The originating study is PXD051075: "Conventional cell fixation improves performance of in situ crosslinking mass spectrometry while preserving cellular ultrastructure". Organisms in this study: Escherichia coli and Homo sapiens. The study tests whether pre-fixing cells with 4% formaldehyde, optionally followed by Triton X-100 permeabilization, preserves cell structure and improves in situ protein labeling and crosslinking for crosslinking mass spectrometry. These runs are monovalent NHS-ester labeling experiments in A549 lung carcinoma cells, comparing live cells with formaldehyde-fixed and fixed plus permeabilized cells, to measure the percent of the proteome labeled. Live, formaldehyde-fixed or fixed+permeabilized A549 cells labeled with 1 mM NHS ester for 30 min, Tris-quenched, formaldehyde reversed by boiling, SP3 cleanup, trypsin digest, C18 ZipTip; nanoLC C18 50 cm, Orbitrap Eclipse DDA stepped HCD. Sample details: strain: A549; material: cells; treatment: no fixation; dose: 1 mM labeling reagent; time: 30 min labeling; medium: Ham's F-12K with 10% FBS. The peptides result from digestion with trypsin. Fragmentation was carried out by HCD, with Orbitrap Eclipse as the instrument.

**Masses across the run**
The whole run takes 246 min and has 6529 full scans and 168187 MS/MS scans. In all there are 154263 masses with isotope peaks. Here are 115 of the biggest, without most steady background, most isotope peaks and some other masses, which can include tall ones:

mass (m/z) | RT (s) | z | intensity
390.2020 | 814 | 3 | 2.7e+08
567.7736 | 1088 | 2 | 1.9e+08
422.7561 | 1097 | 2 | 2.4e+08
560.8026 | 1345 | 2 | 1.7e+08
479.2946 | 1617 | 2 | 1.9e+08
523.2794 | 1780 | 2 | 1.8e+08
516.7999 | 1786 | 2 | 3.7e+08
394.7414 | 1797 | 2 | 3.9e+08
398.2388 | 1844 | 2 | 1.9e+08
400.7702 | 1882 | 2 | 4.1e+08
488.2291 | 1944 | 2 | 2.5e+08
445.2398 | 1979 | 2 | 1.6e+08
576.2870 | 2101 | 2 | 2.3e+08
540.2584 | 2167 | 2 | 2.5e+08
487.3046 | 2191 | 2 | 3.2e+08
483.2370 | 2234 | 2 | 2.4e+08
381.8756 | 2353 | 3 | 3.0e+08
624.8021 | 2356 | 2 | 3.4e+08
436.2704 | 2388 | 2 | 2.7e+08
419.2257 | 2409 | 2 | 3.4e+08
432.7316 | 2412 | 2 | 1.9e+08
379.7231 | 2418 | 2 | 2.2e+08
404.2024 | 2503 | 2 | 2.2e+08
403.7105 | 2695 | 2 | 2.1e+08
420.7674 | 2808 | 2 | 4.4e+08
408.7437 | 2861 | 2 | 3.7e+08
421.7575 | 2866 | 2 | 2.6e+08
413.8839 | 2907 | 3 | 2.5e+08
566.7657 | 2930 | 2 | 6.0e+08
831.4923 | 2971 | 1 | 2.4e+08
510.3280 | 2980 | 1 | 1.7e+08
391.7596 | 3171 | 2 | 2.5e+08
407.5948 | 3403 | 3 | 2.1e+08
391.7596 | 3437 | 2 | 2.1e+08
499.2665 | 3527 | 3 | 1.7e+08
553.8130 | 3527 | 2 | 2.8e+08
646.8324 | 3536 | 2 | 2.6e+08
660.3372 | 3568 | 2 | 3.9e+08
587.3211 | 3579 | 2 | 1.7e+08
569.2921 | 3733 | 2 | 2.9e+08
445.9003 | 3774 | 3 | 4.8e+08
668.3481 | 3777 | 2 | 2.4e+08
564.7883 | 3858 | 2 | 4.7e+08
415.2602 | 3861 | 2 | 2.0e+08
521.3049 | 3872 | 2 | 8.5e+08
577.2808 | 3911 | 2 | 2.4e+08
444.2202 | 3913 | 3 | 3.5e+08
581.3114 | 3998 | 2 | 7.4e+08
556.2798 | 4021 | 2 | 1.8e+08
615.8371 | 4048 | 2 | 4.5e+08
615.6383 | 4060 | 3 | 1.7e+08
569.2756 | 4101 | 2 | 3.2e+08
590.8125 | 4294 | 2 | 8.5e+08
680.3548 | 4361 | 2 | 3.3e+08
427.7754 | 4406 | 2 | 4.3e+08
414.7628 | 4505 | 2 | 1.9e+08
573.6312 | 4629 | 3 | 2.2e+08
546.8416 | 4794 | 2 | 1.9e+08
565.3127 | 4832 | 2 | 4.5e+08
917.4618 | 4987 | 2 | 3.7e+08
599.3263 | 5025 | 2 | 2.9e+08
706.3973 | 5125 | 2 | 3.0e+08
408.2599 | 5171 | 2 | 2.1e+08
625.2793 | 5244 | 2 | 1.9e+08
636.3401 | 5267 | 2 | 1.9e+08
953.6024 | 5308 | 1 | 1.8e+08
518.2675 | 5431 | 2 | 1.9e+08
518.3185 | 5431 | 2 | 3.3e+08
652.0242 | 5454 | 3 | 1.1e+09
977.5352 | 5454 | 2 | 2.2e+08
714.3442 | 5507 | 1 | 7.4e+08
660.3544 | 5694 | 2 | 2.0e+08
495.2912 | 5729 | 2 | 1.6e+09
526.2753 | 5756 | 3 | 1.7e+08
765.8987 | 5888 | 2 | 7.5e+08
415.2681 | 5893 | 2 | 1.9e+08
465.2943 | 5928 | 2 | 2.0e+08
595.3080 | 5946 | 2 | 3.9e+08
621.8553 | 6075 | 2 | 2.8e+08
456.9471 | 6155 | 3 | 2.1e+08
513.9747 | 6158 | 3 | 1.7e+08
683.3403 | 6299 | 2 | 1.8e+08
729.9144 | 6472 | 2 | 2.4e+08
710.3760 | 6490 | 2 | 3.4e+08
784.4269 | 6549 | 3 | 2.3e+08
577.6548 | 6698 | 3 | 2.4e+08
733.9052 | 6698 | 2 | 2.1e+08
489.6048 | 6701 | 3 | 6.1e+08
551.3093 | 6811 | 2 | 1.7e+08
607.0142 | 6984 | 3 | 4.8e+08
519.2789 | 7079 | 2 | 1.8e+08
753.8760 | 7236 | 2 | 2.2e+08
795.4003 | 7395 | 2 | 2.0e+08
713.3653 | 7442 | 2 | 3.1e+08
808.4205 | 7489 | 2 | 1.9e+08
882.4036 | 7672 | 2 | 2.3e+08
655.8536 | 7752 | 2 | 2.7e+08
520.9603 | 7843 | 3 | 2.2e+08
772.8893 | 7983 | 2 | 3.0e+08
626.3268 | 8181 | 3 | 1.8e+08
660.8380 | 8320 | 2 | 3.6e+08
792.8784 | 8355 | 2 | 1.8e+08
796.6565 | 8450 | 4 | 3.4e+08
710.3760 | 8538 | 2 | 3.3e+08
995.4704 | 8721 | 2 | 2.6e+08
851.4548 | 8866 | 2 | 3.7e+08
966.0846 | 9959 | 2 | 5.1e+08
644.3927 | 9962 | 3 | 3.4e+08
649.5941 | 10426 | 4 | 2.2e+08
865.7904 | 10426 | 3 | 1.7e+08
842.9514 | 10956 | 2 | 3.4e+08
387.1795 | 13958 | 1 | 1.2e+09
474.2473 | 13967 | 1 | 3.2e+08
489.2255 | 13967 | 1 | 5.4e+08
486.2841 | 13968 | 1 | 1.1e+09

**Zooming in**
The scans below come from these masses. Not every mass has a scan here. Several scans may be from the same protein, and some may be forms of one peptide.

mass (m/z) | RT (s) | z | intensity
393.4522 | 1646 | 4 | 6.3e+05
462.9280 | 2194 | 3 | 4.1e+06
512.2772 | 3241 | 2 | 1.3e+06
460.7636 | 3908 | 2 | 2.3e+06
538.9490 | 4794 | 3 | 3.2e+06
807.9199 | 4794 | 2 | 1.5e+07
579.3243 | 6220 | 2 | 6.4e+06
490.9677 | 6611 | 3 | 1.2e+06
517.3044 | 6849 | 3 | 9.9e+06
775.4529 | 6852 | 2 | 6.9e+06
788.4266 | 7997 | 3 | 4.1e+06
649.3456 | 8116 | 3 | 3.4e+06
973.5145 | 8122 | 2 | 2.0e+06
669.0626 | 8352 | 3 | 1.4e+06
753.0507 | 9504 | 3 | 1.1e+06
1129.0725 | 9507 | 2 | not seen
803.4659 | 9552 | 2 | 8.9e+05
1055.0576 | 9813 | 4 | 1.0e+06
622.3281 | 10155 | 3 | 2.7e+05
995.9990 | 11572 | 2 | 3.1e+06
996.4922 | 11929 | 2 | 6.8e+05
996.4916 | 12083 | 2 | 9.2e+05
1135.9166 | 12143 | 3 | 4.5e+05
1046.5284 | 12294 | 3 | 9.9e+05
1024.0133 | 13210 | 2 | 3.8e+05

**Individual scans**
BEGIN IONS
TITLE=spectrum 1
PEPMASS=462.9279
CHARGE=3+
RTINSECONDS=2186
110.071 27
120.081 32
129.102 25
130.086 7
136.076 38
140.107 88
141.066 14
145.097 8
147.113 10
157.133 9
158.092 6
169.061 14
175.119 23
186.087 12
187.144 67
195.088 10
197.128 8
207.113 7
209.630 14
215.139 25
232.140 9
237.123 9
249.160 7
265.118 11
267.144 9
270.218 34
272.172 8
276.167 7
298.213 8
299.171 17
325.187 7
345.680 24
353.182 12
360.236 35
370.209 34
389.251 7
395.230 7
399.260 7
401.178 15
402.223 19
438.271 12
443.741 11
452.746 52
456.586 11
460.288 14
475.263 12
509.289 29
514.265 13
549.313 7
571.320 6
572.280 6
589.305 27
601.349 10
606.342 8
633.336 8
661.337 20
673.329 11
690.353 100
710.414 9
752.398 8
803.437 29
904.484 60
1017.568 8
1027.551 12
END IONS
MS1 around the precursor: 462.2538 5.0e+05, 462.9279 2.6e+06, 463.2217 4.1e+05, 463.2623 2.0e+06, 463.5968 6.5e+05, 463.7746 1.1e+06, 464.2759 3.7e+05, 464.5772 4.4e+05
Matches:
* QIQTLIQGTQTR: 90%
From: Structural maintenance of chromosomes protein 1B (SMC1B, Q8NDV3)
Identified fragments: 158.092 [y1-NH3]; 175.119 [y1]; 276.167 [y2]; 299.171 [IQG internal]; 345.680 [y6(2+)]; 353.182 [b3-NH3]; 370.209 [b3]; 402.223 [y7(2+)]; 509.289 [y9(2+)]; 673.329 [y6-NH3]; 690.353 [y6]; 803.437 [y7]; 1017.568 [y9]

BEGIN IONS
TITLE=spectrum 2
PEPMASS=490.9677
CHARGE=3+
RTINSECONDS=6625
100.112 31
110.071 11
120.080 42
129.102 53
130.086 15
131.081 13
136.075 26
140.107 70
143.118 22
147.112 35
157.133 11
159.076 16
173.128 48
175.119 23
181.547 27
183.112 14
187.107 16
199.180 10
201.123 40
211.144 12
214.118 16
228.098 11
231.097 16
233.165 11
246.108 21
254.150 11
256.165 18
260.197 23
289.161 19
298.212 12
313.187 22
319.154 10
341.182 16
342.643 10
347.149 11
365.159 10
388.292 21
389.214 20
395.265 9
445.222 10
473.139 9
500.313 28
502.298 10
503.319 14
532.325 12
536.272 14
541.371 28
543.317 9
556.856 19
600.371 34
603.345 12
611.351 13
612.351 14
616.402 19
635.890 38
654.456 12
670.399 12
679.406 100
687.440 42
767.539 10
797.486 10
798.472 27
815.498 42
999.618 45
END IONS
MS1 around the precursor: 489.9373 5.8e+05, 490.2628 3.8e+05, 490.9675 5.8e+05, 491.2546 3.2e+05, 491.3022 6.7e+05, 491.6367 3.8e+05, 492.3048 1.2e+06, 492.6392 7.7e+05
Matches:
* ASLLKVDQEVKLK: 90%
From: Proteasome activator complex subunit 3 (PSME3, P61289)
Identified fragments: 129.102 [y1-H2O]; 130.086 [y1-NH3]; 131.081 [a2]; 147.112 [y1]; 159.076 [b2]; 254.150 [b3-H2O]; 260.197 [y2]; 388.292 [y3]; 600.371 [y10(2+)]; 616.402 [y5]

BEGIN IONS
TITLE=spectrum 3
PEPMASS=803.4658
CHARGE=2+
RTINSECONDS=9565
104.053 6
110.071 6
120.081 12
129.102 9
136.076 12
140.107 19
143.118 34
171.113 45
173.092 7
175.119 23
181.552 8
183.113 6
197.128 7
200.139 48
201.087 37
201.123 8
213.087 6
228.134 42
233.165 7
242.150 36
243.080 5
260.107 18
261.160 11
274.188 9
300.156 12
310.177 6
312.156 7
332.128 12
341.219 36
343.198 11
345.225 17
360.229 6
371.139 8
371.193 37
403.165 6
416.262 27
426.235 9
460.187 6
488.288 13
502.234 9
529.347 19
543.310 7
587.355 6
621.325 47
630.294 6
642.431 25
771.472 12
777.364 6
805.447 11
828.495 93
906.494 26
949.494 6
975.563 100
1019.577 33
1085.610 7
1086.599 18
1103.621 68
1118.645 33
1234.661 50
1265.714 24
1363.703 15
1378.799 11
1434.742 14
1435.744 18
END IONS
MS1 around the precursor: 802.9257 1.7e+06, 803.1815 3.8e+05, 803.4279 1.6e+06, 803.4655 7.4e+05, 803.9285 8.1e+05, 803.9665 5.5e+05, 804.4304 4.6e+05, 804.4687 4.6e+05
Matches:
* NILFVITK(prop)PDVYK: 90%
From: Nascent polypeptide-associated complex subunit alpha (NACA, Q13765) (or a close relative)
Identified fragments: 120.081 [imm F]; 129.102 [y1-H2O]; 136.076 [imm Y]; 200.139 [a2]; 228.134 [b2]; 310.177 [y2]; 312.156 [PDV internal]; 341.219 [b3]; 360.229 [LFV internal]; 488.288 [b4]; 587.355 [b5]; 621.325 [y5]; 805.447 [y6]; 906.494 [y7]; 1019.577 [y8]; 1118.645 [y9]; 1265.714 [y10]; 1378.799 [y11]

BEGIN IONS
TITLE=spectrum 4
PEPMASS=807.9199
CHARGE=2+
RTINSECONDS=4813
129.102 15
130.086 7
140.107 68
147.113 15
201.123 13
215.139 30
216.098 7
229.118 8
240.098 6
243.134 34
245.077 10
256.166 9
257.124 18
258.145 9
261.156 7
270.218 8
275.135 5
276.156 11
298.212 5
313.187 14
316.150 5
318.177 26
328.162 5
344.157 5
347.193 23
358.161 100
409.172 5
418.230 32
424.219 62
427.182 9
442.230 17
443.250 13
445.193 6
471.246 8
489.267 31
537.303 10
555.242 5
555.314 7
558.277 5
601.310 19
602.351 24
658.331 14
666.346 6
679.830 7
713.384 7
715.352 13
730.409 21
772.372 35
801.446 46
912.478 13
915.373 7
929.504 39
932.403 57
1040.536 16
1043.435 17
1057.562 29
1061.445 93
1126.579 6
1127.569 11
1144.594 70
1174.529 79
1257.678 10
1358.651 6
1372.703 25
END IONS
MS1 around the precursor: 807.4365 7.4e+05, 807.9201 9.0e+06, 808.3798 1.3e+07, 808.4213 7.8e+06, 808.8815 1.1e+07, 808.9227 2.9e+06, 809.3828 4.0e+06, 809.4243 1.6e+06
Matches:
* IEDLSQQAQLAAAEK: 99%
From: Nascent polypeptide-associated complex subunit alpha (NACA, Q13765)
Identified fragments: 129.102 [y1-H2O]; 130.086 [y1-NH3]; 147.113 [y1]; 201.123 [LS internal]; 215.139 [a2]; 216.098 [SQ internal]; 229.118 [DL internal]; 243.134 [b2]; 245.077 [ED internal]; 256.166 [LAA internal]; 257.124 [QQ internal]; 258.145 [y2-H2O]; 276.156 [y2]; 313.187 [AQL internal]; 316.150 [DLS internal]; 328.162 [QQA internal]; 344.157 [SQQ internal]; 347.193 [y3]; 358.161 [b3]; 418.230 [y4]; 443.250 [a4]; 445.193 [EDLS internal]; 471.246 [b4]; 489.267 [y5]; 558.277 [b5]; 602.351 [y6]; 713.384 [y7-NH3]; 730.409 [y7]; 801.446 [y8]; 912.478 [y9-NH3]; 929.504 [y9]; 1040.536 [y10-NH3]; 1057.562 [y10]; 1126.579 [b10]; 1127.569 [y11-NH3]; 1144.594 [y11]; 1257.678 [y12]; 1372.703 [y13]

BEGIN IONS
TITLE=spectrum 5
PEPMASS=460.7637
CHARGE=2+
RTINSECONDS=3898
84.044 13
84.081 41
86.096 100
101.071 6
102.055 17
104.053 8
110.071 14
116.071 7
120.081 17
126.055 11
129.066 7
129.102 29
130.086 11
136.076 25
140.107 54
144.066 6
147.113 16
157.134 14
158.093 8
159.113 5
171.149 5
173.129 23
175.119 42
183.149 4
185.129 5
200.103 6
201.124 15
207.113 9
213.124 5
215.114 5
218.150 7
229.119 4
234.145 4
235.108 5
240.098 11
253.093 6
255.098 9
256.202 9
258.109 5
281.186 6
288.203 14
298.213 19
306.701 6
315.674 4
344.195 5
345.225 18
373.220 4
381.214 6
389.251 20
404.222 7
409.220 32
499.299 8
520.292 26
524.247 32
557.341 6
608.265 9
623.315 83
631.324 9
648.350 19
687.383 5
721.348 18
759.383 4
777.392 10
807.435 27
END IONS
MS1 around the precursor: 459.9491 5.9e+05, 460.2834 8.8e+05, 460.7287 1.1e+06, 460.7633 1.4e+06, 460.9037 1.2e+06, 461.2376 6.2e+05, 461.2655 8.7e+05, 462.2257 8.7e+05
Matches:
* LK(prop)VDSFR: 90%
From: Proteasome activator complex subunit 3 (PSME3, P61289)
Identified fragments: 86.096 [imm L/I]; 120.081 [imm F]; 158.093 [y1-NH3]; 175.119 [y1]; 281.186 [b2-NH3]; 298.213 [b2]; 404.222 [y6(2+)]; 409.220 [y3]; 524.247 [y4]; 623.315 [y5]; 807.435 [y6]

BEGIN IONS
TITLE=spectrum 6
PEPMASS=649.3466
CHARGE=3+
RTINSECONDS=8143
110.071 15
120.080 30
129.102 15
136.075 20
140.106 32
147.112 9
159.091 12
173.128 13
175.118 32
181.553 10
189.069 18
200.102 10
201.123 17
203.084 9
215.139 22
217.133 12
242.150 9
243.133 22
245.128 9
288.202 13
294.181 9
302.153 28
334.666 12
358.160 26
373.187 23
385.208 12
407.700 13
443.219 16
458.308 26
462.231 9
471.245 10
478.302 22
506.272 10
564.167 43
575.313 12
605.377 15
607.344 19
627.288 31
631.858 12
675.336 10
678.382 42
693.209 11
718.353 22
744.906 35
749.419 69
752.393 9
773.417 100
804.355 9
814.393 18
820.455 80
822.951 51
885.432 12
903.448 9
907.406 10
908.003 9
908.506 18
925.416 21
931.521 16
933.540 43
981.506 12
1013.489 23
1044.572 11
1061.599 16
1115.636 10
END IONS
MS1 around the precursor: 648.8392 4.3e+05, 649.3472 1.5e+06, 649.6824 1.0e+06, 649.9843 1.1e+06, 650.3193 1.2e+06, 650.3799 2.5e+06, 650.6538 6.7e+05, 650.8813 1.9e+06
Against scan 4, this peptide measures about 331.19 Da heavier. Shared peaks include scan 4's b2, b3, b4 and y1. Moved by the same mass: scan 4's y2 to 607.344 (y4 here), y3 to 678.382 (y5 here), y4 to 749.419 (y6 here), y5 to 820.455 (y7 here), y6 to 933.540 (y8 here).
Matches:
* IEDLSQQAQLAAAEK(prop)FK: 90%
From: Nascent polypeptide-associated complex subunit alpha (NACA, Q13765)
Identified fragments: 120.080 [imm F]; 129.102 [y1-H2O]; 147.112 [y1]; 215.139 [a2]; 243.133 [b2]; 294.181 [y2]; 358.160 [b3]; 385.208 [AEK(prop) internal]; 471.245 [b4]; 478.302 [y3]; 607.344 [y4]; 678.382 [y5]; 749.419 [y6]; 814.393 [b7]; 820.455 [y7]; 885.432 [b8]; 933.540 [y8]; 1013.489 [b9]; 1044.572 [y9-NH3]; 1061.599 [y9]

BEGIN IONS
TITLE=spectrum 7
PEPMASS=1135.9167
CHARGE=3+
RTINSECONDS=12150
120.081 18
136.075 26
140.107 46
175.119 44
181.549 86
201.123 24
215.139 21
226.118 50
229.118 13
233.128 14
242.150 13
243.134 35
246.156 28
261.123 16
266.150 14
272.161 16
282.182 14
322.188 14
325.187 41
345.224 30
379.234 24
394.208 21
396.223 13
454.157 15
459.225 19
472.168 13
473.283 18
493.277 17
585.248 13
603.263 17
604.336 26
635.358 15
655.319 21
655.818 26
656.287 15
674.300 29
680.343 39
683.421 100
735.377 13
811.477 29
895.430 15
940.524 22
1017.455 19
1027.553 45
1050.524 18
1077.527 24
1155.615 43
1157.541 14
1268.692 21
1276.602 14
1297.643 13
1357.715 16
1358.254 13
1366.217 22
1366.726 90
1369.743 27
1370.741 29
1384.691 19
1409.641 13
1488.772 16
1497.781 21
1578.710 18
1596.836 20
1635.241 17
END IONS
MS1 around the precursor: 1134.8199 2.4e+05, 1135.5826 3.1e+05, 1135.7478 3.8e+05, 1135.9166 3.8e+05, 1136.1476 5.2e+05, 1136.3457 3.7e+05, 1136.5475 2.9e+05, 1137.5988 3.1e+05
Matches:
* ESDTGLAPPALWDLAADK(prop)QTLQSEQPLQVAR as its M+1 isotope: 40%
From: 26S proteasome regulatory subunit 7 (PSMC2, P35998), if the peptide is right
Identified fragments: 175.119 [y1]; 242.150 [GLA internal]; 246.156 [y2]; 266.150 [APP internal]; 272.161 [TGL internal]; 282.182 [LAP internal]; 345.224 [y3]; 379.234 [LAPP internal]; 472.168 [b5-H2O]; 473.283 [y4]; 585.248 [b6-H2O]; 603.263 [b6]; 656.287 [b7-H2O]; 674.300 [b7]; 680.343 [PPALWD internal]; 683.421 [y6]; 811.477 [y7]; 940.524 [y8]; 1027.553 [y9]; 1155.615 [y10]; 1268.692 [y11]; 1297.643 [b24(2+)]; 1357.715 [y24-NH3(2+)]; 1366.217 [y24(2+)]; 1366.726 [y24(2+)+i]; 1369.743 [y12]; 1370.741 [y12+i]

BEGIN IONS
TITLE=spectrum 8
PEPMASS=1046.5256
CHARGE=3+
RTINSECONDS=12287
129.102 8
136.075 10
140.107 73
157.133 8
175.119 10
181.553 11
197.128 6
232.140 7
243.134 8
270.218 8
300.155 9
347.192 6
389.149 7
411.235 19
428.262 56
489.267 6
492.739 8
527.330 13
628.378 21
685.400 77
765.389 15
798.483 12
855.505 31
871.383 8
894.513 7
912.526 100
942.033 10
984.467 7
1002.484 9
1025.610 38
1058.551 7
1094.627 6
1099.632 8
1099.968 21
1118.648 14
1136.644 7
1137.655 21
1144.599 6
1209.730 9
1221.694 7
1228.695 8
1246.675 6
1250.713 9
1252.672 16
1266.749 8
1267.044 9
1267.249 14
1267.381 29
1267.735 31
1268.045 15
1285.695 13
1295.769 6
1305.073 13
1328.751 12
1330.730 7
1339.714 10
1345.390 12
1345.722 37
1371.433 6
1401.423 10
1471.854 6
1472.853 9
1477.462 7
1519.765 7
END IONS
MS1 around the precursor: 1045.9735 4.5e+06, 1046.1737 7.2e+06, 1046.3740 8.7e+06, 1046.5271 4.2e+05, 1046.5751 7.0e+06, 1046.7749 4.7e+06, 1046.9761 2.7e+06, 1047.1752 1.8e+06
Matches:
* SPASDTYIVFGEAKIEDLSQQAQLAAAEK(prop) as its M+1 isotope: 30%
From: Nascent polypeptide-associated complex subunit alpha (NACA, Q13765), if the peptide is right
Identified fragments: 136.075 [imm Y]

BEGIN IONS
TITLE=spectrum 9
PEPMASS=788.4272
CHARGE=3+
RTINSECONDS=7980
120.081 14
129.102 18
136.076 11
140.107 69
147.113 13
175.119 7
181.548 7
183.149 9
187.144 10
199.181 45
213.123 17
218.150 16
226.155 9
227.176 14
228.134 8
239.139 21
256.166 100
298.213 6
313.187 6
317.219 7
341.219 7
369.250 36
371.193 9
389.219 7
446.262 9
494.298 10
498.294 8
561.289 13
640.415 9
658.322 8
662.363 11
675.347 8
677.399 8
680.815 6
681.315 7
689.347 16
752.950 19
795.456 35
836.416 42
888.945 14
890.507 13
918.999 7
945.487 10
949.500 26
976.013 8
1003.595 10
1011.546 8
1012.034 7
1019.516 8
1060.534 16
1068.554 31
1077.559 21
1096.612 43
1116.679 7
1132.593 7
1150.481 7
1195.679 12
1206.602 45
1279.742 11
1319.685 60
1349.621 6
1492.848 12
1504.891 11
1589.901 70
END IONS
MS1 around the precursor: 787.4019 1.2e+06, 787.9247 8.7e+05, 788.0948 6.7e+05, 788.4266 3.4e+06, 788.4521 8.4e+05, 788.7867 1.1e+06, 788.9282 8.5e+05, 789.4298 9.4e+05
Matches:
* IINADSEDPKYIINVK(prop)QFAK as its M+1 isotope: 90%
From: 26S proteasome regulatory subunit 7 (PSMC2, P35998)
Identified fragments: 120.081 [imm F]; 129.102 [y1-H2O]; 136.076 [imm Y]; 147.113 [y1]; 199.181 [a2]; 218.150 [y2]; 227.176 [b2]; 341.219 [b3]; 389.219 [PKY internal]; 677.399 [y5]; 752.950 [y12(2+)]; 890.507 [y7]; 976.013 [y16(2+)]; 1003.595 [y8]; 1068.554 [y18(2+)]; 1116.679 [y9]; 1279.742 [y10]; 1504.891 [y12]

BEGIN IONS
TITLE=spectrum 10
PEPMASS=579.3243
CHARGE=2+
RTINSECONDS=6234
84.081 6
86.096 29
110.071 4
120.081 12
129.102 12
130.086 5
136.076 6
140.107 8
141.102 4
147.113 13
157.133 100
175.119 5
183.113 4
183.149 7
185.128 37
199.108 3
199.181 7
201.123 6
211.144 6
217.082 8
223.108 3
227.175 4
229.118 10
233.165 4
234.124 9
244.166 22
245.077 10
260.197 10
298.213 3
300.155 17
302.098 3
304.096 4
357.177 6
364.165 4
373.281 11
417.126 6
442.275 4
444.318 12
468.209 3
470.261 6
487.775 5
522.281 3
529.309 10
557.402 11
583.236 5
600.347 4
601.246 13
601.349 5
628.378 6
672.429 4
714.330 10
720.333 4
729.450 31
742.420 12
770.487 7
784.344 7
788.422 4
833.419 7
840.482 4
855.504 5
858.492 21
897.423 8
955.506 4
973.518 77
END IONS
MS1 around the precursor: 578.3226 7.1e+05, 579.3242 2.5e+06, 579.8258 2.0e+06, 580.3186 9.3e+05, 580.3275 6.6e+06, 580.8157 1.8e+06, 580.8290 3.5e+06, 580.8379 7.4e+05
Matches:
* ALDEGDIALLK: 99%
From: 26S proteasome regulatory subunit 7 (PSMC2, P35998)
Identified fragments: 84.081 [imm K-NH3]; 86.096 [imm L/I]; 129.102 [y1-H2O]; 130.086 [y1-NH3]; 147.113 [y1]; 157.133 [a2]; 185.128 [b2]; 199.181 [LL-CO internal]; 201.123 [LD-CO internal]; 217.082 [DE-CO internal]; 227.175 [LL internal]; 229.118 [LD internal]; 245.077 [DE internal]; 260.197 [y2]; 298.213 [IAL internal]; 300.155 [b3]; 302.098 [DEG internal]; 357.177 [GDIA internal]; 373.281 [y3]; 417.126 [DEGD internal]; 444.318 [y4]; 468.209 [b5-H2O]; 557.402 [y5]; 583.236 [b6-H2O]; 601.246 [b6]; 672.429 [y6]; 714.330 [b7]; 729.450 [y7]; 840.482 [y8-H2O]; 858.492 [y8]; 955.506 [y9-H2O]; 973.518 [y9]

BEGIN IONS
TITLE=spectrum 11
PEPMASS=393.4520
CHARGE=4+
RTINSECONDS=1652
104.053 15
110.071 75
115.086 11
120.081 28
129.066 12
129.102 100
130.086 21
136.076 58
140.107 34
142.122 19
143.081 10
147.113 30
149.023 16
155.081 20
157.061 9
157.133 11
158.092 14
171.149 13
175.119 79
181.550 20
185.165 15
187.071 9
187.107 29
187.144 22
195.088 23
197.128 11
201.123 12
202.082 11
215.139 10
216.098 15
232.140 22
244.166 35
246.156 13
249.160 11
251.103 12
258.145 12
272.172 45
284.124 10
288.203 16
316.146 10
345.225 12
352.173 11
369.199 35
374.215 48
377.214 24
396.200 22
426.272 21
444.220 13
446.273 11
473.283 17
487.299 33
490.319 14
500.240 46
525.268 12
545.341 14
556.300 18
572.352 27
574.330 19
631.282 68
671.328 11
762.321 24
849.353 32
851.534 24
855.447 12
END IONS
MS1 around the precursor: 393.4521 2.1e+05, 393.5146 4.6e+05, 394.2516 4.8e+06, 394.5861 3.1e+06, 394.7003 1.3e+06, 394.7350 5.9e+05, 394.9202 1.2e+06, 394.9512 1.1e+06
Matches:
* EAALHGHK(prop)DFHPR: 90%
From: Ras-related protein Rab-34 (RAB34, Q9BZG1)
Identified fragments: 110.071 [imm H]; 120.081 [imm F]; 158.092 [y1-NH3]; 175.119 [y1]; 272.172 [y2]; 396.200 [y9(3+)]; 525.268 [y8(2+)]; 556.300 [y4]; 671.328 [y5]; 855.447 [y6]

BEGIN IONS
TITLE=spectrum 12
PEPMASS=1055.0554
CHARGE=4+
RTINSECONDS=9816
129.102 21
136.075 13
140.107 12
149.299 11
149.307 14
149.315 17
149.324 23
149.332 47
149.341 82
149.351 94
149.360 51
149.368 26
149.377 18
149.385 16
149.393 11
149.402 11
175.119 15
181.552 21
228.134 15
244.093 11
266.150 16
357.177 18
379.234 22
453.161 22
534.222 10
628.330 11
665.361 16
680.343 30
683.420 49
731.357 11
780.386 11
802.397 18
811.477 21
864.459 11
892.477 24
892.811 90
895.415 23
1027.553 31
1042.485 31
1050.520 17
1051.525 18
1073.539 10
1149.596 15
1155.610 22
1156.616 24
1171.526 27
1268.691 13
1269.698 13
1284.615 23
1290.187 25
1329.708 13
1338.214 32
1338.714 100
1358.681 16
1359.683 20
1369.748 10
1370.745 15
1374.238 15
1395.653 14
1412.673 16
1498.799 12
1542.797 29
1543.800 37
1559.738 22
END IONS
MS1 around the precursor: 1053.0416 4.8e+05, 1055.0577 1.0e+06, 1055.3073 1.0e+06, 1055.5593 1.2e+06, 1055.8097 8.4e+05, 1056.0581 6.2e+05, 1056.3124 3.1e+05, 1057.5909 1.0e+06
Matches:
* INELTGIKESDTGLAPPALWDLAADKQTLQSEQPLQVAR: 90%
From: 26S proteasome regulatory subunit 7 (PSMC2, P35998)
Identified fragments: 175.119 [y1]; 228.134 [b2]; 266.150 [APP internal]; 357.177 [b3]; 379.234 [LAPP internal]; 628.330 [b6]; 680.343 [PPALWD internal]; 683.420 [y6]; 811.477 [y7]; 892.477 [y24(3+)]; 1027.553 [y9]; 1155.610 [y10]; 1156.616 [y10+i]; 1268.691 [y11]; 1269.698 [y11+i]; 1329.708 [y24-NH3(2+)]; 1338.214 [y24(2+)]; 1358.681 [b13]; 1359.683 [b13+i]; 1369.748 [y12]; 1370.745 [y12+i]; 1542.797 [b15]; 1543.800 [b15+i]

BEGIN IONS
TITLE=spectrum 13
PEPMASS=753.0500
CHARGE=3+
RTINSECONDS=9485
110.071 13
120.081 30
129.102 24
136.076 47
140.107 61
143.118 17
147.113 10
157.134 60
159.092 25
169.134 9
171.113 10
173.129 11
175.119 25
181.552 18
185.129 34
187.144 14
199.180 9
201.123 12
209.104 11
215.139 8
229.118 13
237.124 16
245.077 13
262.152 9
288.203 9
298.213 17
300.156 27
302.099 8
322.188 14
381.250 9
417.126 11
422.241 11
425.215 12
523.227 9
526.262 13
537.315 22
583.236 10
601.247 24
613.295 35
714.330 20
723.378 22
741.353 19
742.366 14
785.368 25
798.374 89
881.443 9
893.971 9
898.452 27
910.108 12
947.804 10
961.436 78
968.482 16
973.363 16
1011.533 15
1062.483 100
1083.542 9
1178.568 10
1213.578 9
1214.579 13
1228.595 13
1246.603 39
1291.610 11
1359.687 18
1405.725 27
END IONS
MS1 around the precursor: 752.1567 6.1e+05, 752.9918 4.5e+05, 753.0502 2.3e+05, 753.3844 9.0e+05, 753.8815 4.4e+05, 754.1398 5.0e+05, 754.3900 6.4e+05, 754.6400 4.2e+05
Against scan 10, the neutral mass is about 1099.49 Da heavier. Shared peaks include that scan's b2, b3, b6 and b7. Moved by the same mass: scan 10's y1 to 1246.603 (y10 here), y2 to 1359.687 (y11 here).
Matches:
* ALDEGDIALLK(prop)TYGQSTYSR: 90%
From: 26S proteasome regulatory subunit 7 (PSMC2, P35998)
Identified fragments: 136.076 [imm Y]; 157.134 [a2]; 175.119 [y1]; 185.129 [b2]; 201.123 [LD-CO internal]; 229.118 [LD internal]; 245.077 [DE internal]; 262.152 [y2]; 298.213 [LK(prop) internal]; 300.156 [b3]; 302.099 [DEG internal]; 417.126 [DEGD internal]; 425.215 [y3]; 526.262 [y4]; 583.236 [b6-H2O]; 601.247 [b6]; 613.295 [y5]; 714.330 [b7]; 741.353 [y6]; 785.368 [b8]; 798.374 [y7]; 898.452 [b9]; 961.436 [y8]; 1011.533 [b10]; 1062.483 [y9]; 1228.595 [y10-H2O]; 1246.603 [y10]; 1359.687 [y11]

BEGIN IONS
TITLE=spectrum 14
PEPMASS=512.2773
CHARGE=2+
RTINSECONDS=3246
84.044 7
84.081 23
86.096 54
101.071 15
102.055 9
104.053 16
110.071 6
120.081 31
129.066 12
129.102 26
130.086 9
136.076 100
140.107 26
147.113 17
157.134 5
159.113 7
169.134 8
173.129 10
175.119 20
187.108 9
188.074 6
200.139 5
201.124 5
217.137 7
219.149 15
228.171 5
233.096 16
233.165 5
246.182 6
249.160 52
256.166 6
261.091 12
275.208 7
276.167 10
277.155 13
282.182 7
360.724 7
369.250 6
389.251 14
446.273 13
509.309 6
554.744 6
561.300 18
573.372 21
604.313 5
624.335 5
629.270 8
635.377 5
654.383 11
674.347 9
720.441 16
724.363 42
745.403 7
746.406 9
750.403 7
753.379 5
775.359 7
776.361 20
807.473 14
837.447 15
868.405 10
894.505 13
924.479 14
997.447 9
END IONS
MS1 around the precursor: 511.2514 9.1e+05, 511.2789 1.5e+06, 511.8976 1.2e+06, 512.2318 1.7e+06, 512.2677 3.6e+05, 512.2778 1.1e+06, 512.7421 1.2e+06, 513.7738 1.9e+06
Matches:
* VSIYDSK(prop)R: 90%
From: Double-stranded RNA-specific adenosine deaminase (ADAR, P55265)
Identified fragments: 86.096 [imm L/I]; 136.076 [imm Y]; 159.113 [a2]; 175.119 [y1]; 187.108 [b2]; 282.182 [b3-H2O]; 446.273 [y3]; 561.300 [y4]; 724.363 [y5]; 837.447 [y6]; 924.479 [y7]

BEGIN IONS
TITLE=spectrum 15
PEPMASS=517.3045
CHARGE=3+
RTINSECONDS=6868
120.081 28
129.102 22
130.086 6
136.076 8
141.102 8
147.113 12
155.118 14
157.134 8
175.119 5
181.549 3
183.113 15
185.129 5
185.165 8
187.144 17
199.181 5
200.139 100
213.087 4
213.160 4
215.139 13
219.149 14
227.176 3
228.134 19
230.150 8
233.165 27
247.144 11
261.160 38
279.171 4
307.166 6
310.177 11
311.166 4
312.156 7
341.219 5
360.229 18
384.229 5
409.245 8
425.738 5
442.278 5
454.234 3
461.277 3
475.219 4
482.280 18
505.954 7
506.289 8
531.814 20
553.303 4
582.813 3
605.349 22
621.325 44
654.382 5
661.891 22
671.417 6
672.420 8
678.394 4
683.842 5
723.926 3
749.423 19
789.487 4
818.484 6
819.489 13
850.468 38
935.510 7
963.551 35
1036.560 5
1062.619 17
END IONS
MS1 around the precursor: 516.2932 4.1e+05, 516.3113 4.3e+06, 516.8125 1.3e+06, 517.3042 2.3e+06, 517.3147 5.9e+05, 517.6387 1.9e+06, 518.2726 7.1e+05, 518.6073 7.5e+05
Relative to scan 3, the neutral mass is about 56.03 Da lighter. The peaks in common include that scan's b2, b3, y2 and y5. Shifted by that mass: scan 3's y6 to 749.423, y7 to 850.468, y8 to 963.551, y9 to 1062.619.
Matches:
* NILFVITKPDVYK: 99%
From: Nascent polypeptide-associated complex subunit alpha (NACA, Q13765) (or a close relative)
Identified fragments: 120.081 [imm F]; 129.102 [y1-H2O]; 130.086 [y1-NH3]; 136.076 [imm Y]; 147.113 [y1]; 185.165 [VI-CO internal]; 187.144 [IT-CO internal]; 199.181 [IL-CO internal]; 200.139 [a2]; 213.087 [PD internal]; 213.160 [VI internal]; 215.139 [IT internal]; 219.149 [FV-CO internal]; 227.176 [IL internal]; 228.134 [b2]; 230.150 [TK internal]; 233.165 [LF-CO internal]; 247.144 [FV internal]; 261.160 [LF internal]; 310.177 [y2]; 311.166 [y5(2+)]; 312.156 [PDV internal]; 341.219 [b3]; 360.229 [LFV internal]; 409.245 [y3]; 425.738 [y7(2+)]; 461.277 [FVIT internal]; 475.219 [PDVY internal]; 482.280 [y8(2+)]; 531.814 [y9(2+)]; 605.349 [y10(2+)]; 621.325 [y5]; 661.891 [y11(2+)]; 749.423 [y6]; 850.468 [y7]; 963.551 [y8]; 1062.619 [y9]

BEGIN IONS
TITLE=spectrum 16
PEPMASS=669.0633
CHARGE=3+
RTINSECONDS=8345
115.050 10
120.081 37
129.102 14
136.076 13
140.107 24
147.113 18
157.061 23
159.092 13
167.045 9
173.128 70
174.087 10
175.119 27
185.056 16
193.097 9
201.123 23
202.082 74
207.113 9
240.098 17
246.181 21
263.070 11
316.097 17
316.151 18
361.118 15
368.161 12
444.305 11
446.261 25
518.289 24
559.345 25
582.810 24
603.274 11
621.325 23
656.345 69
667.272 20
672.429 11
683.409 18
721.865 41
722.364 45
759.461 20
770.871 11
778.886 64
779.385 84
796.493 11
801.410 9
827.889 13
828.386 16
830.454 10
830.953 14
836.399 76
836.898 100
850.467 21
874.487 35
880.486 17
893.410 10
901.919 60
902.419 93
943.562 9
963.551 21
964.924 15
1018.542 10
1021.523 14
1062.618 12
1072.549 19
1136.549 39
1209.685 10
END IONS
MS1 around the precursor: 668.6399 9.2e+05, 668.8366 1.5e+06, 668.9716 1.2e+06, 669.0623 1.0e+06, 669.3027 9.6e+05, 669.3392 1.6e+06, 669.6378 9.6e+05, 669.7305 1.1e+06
Matches:
* K(prop)SK(prop)NILFVITKPDVYK: 40%
From: Nascent polypeptide-associated complex subunit alpha (NACA, Q13765) (or a close relative), if the peptide is right
Identified fragments: 120.081 [imm F]; 129.102 [y1-H2O]; 136.076 [imm Y]; 147.113 [y1]; 621.325 [y5]; 683.409 [b5]; 796.493 [b6]; 850.467 [y7]; 943.562 [b7]; 963.551 [y8]; 1062.618 [y9]; 1209.685 [y10]

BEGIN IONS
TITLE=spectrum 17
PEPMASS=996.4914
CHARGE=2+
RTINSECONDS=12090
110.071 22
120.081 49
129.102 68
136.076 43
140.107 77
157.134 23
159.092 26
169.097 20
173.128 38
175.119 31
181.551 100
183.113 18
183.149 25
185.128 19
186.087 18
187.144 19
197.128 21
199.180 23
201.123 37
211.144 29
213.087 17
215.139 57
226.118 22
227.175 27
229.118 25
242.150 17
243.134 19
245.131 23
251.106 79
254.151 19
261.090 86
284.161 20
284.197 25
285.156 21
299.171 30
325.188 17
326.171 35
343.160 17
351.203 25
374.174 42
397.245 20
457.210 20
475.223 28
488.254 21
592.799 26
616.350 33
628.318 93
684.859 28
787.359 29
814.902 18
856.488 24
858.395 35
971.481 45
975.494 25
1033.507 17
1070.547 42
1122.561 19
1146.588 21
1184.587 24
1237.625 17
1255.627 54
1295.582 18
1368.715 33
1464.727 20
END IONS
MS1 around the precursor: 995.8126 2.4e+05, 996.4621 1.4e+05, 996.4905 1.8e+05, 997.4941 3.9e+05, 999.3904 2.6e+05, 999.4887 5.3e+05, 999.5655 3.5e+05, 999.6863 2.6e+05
Matches:
* ALKN(deam)NSNDIVNAIMELTM: 45%
* ALKNN(deam)SNDIVNAIMELTM: 30%
* ALKNNSN(deam)DIVNAIMELTM: 25%
From: Nascent polypeptide-associated complex subunit alpha (NACA, Q13765)
Identified fragments (first sequence): 157.134 [a2]; 185.128 [b2]; 251.106 [y2]; 285.156 [VNA internal]; 299.171 [NAI internal]; 343.160 [NDI internal]; 374.174 [IME internal]; 475.223 [y4-H2O]; 592.799 [b11(2+)]; 628.318 [b12(2+)]; 684.859 [b13(2+)]; 814.902 [b15(2+)]; 858.395 [b8]; 971.481 [b9]; 1070.547 [b10]; 1184.587 [b11]; 1237.625 [b12-H2O]; 1255.627 [b12]; 1368.715 [b13]

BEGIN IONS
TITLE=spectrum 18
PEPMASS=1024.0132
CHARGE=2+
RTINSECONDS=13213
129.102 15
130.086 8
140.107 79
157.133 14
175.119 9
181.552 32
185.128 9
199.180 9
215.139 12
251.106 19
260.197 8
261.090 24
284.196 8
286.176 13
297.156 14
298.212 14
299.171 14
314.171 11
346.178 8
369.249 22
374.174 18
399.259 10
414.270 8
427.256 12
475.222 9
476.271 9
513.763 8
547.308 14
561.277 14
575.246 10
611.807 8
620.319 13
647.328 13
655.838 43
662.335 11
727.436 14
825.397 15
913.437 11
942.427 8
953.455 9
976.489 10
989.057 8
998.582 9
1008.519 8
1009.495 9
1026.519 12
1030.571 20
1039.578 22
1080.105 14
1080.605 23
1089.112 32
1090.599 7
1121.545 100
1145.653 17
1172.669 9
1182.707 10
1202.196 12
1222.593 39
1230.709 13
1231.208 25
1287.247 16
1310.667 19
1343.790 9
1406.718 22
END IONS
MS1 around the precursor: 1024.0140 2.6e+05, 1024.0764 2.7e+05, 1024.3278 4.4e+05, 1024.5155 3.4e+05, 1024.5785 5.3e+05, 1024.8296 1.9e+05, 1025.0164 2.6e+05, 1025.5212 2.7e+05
Matches:
* ALK(prop)NNSNDIVNAIMELTM: 40%
From: Nascent polypeptide-associated complex subunit alpha (NACA, Q13765), if the peptide is right
Identified fragments: 157.133 [a2]; 185.128 [b2]; 251.106 [y2]; 299.171 [NAI internal]; 346.178 [y3-H2O]; 369.249 [b3]; 374.174 [IME internal]; 475.222 [y4-H2O]; 513.763 [b9(2+)]; 611.807 [b11-NH3(2+)]; 620.319 [b11(2+)]; 647.328 [b12-NH3(2+)]; 655.838 [b12(2+)]; 913.437 [b8]; 1009.495 [b9-NH3]; 1026.519 [b9]; 1222.593 [b11-NH3]; 1310.667 [b12]; 1406.718 [b13-NH3]

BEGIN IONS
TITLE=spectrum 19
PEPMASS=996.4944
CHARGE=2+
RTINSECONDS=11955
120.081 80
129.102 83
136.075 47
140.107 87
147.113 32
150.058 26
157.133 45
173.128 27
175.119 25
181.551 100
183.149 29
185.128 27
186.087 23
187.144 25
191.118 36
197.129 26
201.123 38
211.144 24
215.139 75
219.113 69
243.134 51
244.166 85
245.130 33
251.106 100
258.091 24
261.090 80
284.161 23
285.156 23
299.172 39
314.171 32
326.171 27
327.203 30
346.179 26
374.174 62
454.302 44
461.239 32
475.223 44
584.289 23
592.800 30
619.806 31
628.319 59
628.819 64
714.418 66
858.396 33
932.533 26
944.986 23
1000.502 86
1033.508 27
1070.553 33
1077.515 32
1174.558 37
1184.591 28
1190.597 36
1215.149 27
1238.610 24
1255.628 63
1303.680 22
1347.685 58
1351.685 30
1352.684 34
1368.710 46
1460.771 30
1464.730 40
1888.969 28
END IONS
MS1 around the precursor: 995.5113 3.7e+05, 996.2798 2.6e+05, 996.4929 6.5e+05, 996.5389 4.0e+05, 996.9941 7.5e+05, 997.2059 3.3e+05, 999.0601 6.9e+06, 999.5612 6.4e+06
Matches:
* ALKN(deam)NSNDIVNAIMELTM: 40%
* ALKNN(deam)SNDIVNAIMELTM: 25%
* ALKNNSN(deam)DIVNAIMELTM: 25%
From: Nascent polypeptide-associated complex subunit alpha (NACA, Q13765)
Identified fragments (first sequence): 150.058 [y1]; 157.133 [a2]; 185.128 [b2]; 251.106 [y2]; 285.156 [VNA internal]; 299.172 [NAI internal]; 327.203 [IVN internal]; 346.179 [y3-H2O]; 374.174 [IME internal]; 475.223 [y4-H2O]; 584.289 [b11-NH3(2+)]; 592.800 [b11(2+)]; 619.806 [b12-NH3(2+)]; 628.319 [b12(2+)]; 628.819 [b12(2+)+i]; 858.396 [b8]; 1070.553 [b10]; 1184.591 [b11]; 1238.610 [b12-NH3]; 1255.628 [b12]; 1351.685 [b13-NH3]; 1352.684 [b13-NH3+i]; 1368.710 [b13]

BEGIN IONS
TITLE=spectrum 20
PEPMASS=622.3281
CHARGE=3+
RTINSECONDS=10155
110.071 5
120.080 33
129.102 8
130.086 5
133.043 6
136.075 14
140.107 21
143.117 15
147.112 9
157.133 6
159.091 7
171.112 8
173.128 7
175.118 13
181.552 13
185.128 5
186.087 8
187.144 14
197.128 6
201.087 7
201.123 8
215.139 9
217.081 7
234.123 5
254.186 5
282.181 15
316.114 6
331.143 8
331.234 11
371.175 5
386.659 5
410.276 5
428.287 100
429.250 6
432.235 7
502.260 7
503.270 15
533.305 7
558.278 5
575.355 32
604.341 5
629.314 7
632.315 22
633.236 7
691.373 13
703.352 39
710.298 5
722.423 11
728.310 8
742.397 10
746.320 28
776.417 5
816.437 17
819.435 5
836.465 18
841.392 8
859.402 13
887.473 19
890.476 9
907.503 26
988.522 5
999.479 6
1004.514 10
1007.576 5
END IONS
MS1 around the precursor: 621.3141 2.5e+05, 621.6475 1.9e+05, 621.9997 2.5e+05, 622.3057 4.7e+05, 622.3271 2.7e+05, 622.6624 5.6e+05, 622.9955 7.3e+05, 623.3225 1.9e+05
Matches:
* ITSEAEDLVANFFPK(prop)K: 90%
From: Proteasome activator complex subunit 3 (PSME3, P61289)
Identified fragments: 120.080 [imm F]; 129.102 [y1-H2O]; 130.086 [y1-NH3]; 143.117 [VA-CO internal]; 147.112 [y1]; 171.112 [VA internal]; 186.087 [AN internal]; 187.144 [a2]; 197.128 [b2-H2O]; 201.087 [EA internal]; 215.139 [b2]; 217.081 [SE internal]; 254.186 [PK(prop)-CO internal]; 282.181 [PK(prop) internal]; 316.114 [AED internal]; 331.234 [y2]; 410.276 [y3-H2O]; 428.287 [y3]; 429.250 [FPK(prop) internal]; 575.355 [y4]; 722.423 [y5]; 728.310 [b7-H2O]; 746.320 [b7]; 819.435 [y6-NH3]; 836.465 [y6]; 841.392 [b8-H2O]; 859.402 [b8]; 890.476 [y7-NH3]; 907.503 [y7]

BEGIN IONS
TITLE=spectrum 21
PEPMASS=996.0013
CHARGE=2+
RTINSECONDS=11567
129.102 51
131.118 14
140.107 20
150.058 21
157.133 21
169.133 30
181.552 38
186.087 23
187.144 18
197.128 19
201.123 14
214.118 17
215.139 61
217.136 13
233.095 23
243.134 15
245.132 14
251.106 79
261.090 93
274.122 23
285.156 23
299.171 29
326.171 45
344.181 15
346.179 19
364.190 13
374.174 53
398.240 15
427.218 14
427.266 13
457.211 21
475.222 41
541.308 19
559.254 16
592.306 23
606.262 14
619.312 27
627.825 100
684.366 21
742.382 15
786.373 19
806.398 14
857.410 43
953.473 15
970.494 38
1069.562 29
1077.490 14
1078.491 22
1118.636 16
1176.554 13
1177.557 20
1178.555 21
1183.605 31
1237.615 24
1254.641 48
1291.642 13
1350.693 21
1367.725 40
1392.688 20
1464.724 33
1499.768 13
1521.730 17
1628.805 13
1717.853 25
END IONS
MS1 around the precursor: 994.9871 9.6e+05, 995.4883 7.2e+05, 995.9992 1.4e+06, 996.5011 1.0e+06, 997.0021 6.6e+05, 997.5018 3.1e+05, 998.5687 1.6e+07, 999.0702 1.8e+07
Matches:
* ALKNNSNDIVNAIMELTM: 99%
From: Nascent polypeptide-associated complex subunit alpha (NACA, Q13765)
Identified fragments: 150.058 [y1]; 157.133 [a2]; 186.087 [NA internal]; 187.144 [LT-CO internal]; 197.128 [LT-H2O internal]; 214.118 [VN internal]; 215.139 [LT internal]; 217.136 [IM-CO internal]; 233.095 [y2-H2O]; 243.134 [EL internal]; 245.132 [IM internal]; 251.106 [y2]; 261.090 [ME internal]; 285.156 [VNA internal]; 299.171 [NAI internal]; 326.171 [ELT-H2O internal]; 344.181 [ELT internal]; 346.179 [y3-H2O]; 364.190 [y3]; 374.174 [IME internal]; 398.240 [IVNA internal]; 427.266 [b4]; 475.222 [y4-H2O]; 541.308 [b5]; 592.306 [b11(2+)]; 606.262 [y5-H2O]; 619.312 [b12-NH3(2+)]; 627.825 [b12(2+)]; 684.366 [b13(2+)]; 742.382 [b7]; 857.410 [b8]; 953.473 [b9-NH3]; 970.494 [b9]; 1069.562 [b10]; 1183.605 [b11]; 1237.615 [b12-NH3]; 1254.641 [b12]; 1350.693 [b13-NH3]; 1367.725 [b13]

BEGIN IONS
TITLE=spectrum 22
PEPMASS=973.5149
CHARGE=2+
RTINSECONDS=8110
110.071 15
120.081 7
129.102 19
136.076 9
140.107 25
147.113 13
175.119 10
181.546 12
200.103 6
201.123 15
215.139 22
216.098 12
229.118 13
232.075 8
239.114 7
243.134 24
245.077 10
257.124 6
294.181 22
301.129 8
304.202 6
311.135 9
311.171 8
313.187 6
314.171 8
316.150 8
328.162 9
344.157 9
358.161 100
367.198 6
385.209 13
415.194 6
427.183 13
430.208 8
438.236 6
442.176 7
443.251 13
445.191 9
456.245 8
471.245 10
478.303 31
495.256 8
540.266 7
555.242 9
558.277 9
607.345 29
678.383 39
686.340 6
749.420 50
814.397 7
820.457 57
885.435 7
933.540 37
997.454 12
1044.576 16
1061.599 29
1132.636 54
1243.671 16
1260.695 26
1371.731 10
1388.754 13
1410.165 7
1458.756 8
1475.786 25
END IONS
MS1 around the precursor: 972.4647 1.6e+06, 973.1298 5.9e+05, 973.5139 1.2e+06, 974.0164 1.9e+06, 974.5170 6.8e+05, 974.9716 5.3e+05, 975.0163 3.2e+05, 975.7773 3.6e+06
The same neutral mass as scan 6, at another charge. Recurring here: scan 6's y2, y3, y4, y5, y6, y7, y8 and y9.
Matches:
* IEDLSQQAQLAAAEK(prop)FK: 90%
From: Nascent polypeptide-associated complex subunit alpha (NACA, Q13765)
Identified fragments: 120.081 [imm F]; 129.102 [y1-H2O]; 147.113 [y1]; 200.103 [QA internal]; 201.123 [LS internal]; 215.139 [a2]; 216.098 [SQ internal]; 229.118 [DL internal]; 243.134 [b2]; 245.077 [ED internal]; 257.124 [QQ internal]; 294.181 [y2]; 313.187 [AQL internal]; 314.171 [EK(prop) internal]; 316.150 [DLS internal]; 328.162 [QQA internal]; 344.157 [SQQ internal]; 358.161 [b3]; 367.198 [AEK(prop)-H2O internal]; 385.209 [AEK(prop) internal]; 415.194 [SQQA internal]; 443.251 [a4]; 445.191 [EDLS internal]; 456.245 [AAEK(prop) internal]; 471.245 [b4]; 478.303 [y3]; 540.266 [b5-H2O]; 558.277 [b5]; 607.345 [y4]; 678.383 [y5]; 686.340 [b6]; 749.420 [y6]; 814.397 [b7]; 820.457 [y7]; 885.435 [b8]; 933.540 [y8]; 1044.576 [y9-NH3]; 1061.599 [y9]; 1132.636 [y10]; 1243.671 [y11-NH3]; 1260.695 [y11]; 1371.731 [y12-NH3]; 1388.754 [y12]; 1458.756 [y13-NH3]; 1475.786 [y13]

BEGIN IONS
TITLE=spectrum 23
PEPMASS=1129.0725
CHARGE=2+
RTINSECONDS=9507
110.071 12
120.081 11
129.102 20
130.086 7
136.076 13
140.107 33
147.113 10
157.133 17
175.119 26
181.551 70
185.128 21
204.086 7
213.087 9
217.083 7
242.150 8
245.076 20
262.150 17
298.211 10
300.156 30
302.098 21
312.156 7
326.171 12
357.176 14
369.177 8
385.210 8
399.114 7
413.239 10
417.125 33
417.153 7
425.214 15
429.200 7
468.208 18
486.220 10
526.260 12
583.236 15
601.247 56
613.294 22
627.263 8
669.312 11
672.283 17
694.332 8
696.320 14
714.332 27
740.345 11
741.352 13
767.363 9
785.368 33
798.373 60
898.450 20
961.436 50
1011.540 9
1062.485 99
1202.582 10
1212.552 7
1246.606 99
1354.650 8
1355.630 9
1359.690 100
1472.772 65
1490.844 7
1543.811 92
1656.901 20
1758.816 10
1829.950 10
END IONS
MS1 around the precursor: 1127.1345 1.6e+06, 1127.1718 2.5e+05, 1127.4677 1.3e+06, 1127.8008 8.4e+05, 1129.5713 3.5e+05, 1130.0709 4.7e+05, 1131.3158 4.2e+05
The same neutral mass as scan 13, at another charge and at about the same time. The peaks in common include scan 13's y4, y5, y6, y7, y8, y9, y10 and y11.
Matches:
* ALDEGDIALLK(prop)TYGQSTYSR: 90%
From: 26S proteasome regulatory subunit 7 (PSMC2, P35998)
Identified fragments: 136.076 [imm Y]; 157.133 [a2]; 175.119 [y1]; 185.128 [b2]; 217.083 [DE-CO internal]; 245.076 [DE internal]; 262.150 [y2]; 298.211 [LK(prop) internal]; 300.156 [b3]; 302.098 [DEG internal]; 357.176 [GDIA internal]; 413.239 [DIAL internal]; 417.125 [DEGD internal]; 425.214 [y3]; 429.200 [b4]; 468.208 [b5-H2O]; 486.220 [b5]; 526.260 [y4]; 583.236 [b6-H2O]; 601.247 [b6]; 613.294 [y5]; 696.320 [b7-H2O]; 714.332 [b7]; 741.352 [y6]; 767.363 [b8-H2O]; 785.368 [b8]; 798.373 [y7]; 898.450 [b9]; 961.436 [y8]; 1011.540 [b10]; 1062.485 [y9]; 1246.606 [y10]; 1359.690 [y11]; 1472.772 [y12]; 1543.811 [y13]; 1656.901 [y14]

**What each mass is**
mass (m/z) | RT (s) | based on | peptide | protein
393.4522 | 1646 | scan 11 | EAALHGHK(prop)DFHPR | RAB34
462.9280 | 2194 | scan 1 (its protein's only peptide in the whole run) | QIQTLIQGTQTR | SMC1B (rests on one peptide)
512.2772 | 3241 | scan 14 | VSIYDSK(prop)R | ADAR
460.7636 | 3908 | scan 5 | LK(prop)VDSFR | PSME3
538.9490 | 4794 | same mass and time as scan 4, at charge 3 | IEDLSQQAQLAAAEK | NACA
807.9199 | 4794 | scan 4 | IEDLSQQAQLAAAEK | NACA
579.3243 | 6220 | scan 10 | ALDEGDIALLK | PSMC2
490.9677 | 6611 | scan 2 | ASLLKVDQEVKLK | PSME3
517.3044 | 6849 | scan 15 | NILFVITKPDVYK | NACA (or a close relative)
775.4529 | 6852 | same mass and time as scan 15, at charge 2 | NILFVITKPDVYK | NACA (or a close relative)
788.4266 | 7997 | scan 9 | IINADSEDPKYIINVK(prop)QFAK as its M+1 isotope | PSMC2
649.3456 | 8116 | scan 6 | IEDLSQQAQLAAAEK(prop)FK | NACA
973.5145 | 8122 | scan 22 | IEDLSQQAQLAAAEK(prop)FK | NACA
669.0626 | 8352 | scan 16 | K(prop)SK(prop)NILFVITKPDVYK (only a guess) | NACA (or a close relative), if the peptide is right
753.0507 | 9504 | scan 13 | ALDEGDIALLK(prop)TYGQSTYSR | PSMC2
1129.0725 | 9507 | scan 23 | ALDEGDIALLK(prop)TYGQSTYSR | PSMC2
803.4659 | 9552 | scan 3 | NILFVITK(prop)PDVYK | NACA (or a close relative)
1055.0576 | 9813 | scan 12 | INELTGIKESDTGLAPPALWDLAADKQTLQSEQPLQVAR | PSMC2
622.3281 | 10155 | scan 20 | ITSEAEDLVANFFPK(prop)K | PSME3
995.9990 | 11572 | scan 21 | ALKNNSNDIVNAIMELTM | NACA
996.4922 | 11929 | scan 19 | ALKN(deam)NSNDIVNAIMELTM (site uncertain) | NACA
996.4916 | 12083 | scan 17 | ALKN(deam)NSNDIVNAIMELTM (site uncertain) | NACA
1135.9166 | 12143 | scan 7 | ESDTGLAPPALWDLAADK(prop)QTLQSEQPLQVAR as its M+1 isotope (only a guess) | PSMC2, if the peptide is right
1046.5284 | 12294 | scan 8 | SPASDTYIVFGEAKIEDLSQQAQLAAAEK(prop) as its M+1 isotope (only a guess) | NACA, if the peptide is right
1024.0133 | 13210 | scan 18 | ALK(prop)NNSNDIVNAIMELTM (only a guess) | NACA, if the peptide is right

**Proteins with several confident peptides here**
- Scans 2, 5 and 20: 3 peptides of Proteasome activator complex subunit 3 (PSME3, P61289). These scans cover residues 2-19 and 22-37 of its 254 residues.
- Scans 3, 4, 6, 15, 17, 19, 21 and 22: 4 peptides of Nascent polypeptide-associated complex subunit alpha (NACA, Q13765). These scans cover residues 101-113, 128-144 and 198-215 of its 215 residues. 1 of the peptides could also come from a close relative. Scans 8, 16 and 18 may belong here too.
- Scans 9, 10, 12, 13 and 23: 4 peptides of 26S proteasome regulatory subunit 7 (PSMC2, P35998). These scans cover residues 24-43, 59-97 and 101-120 of its 433 residues. Scan 7 may belong here too.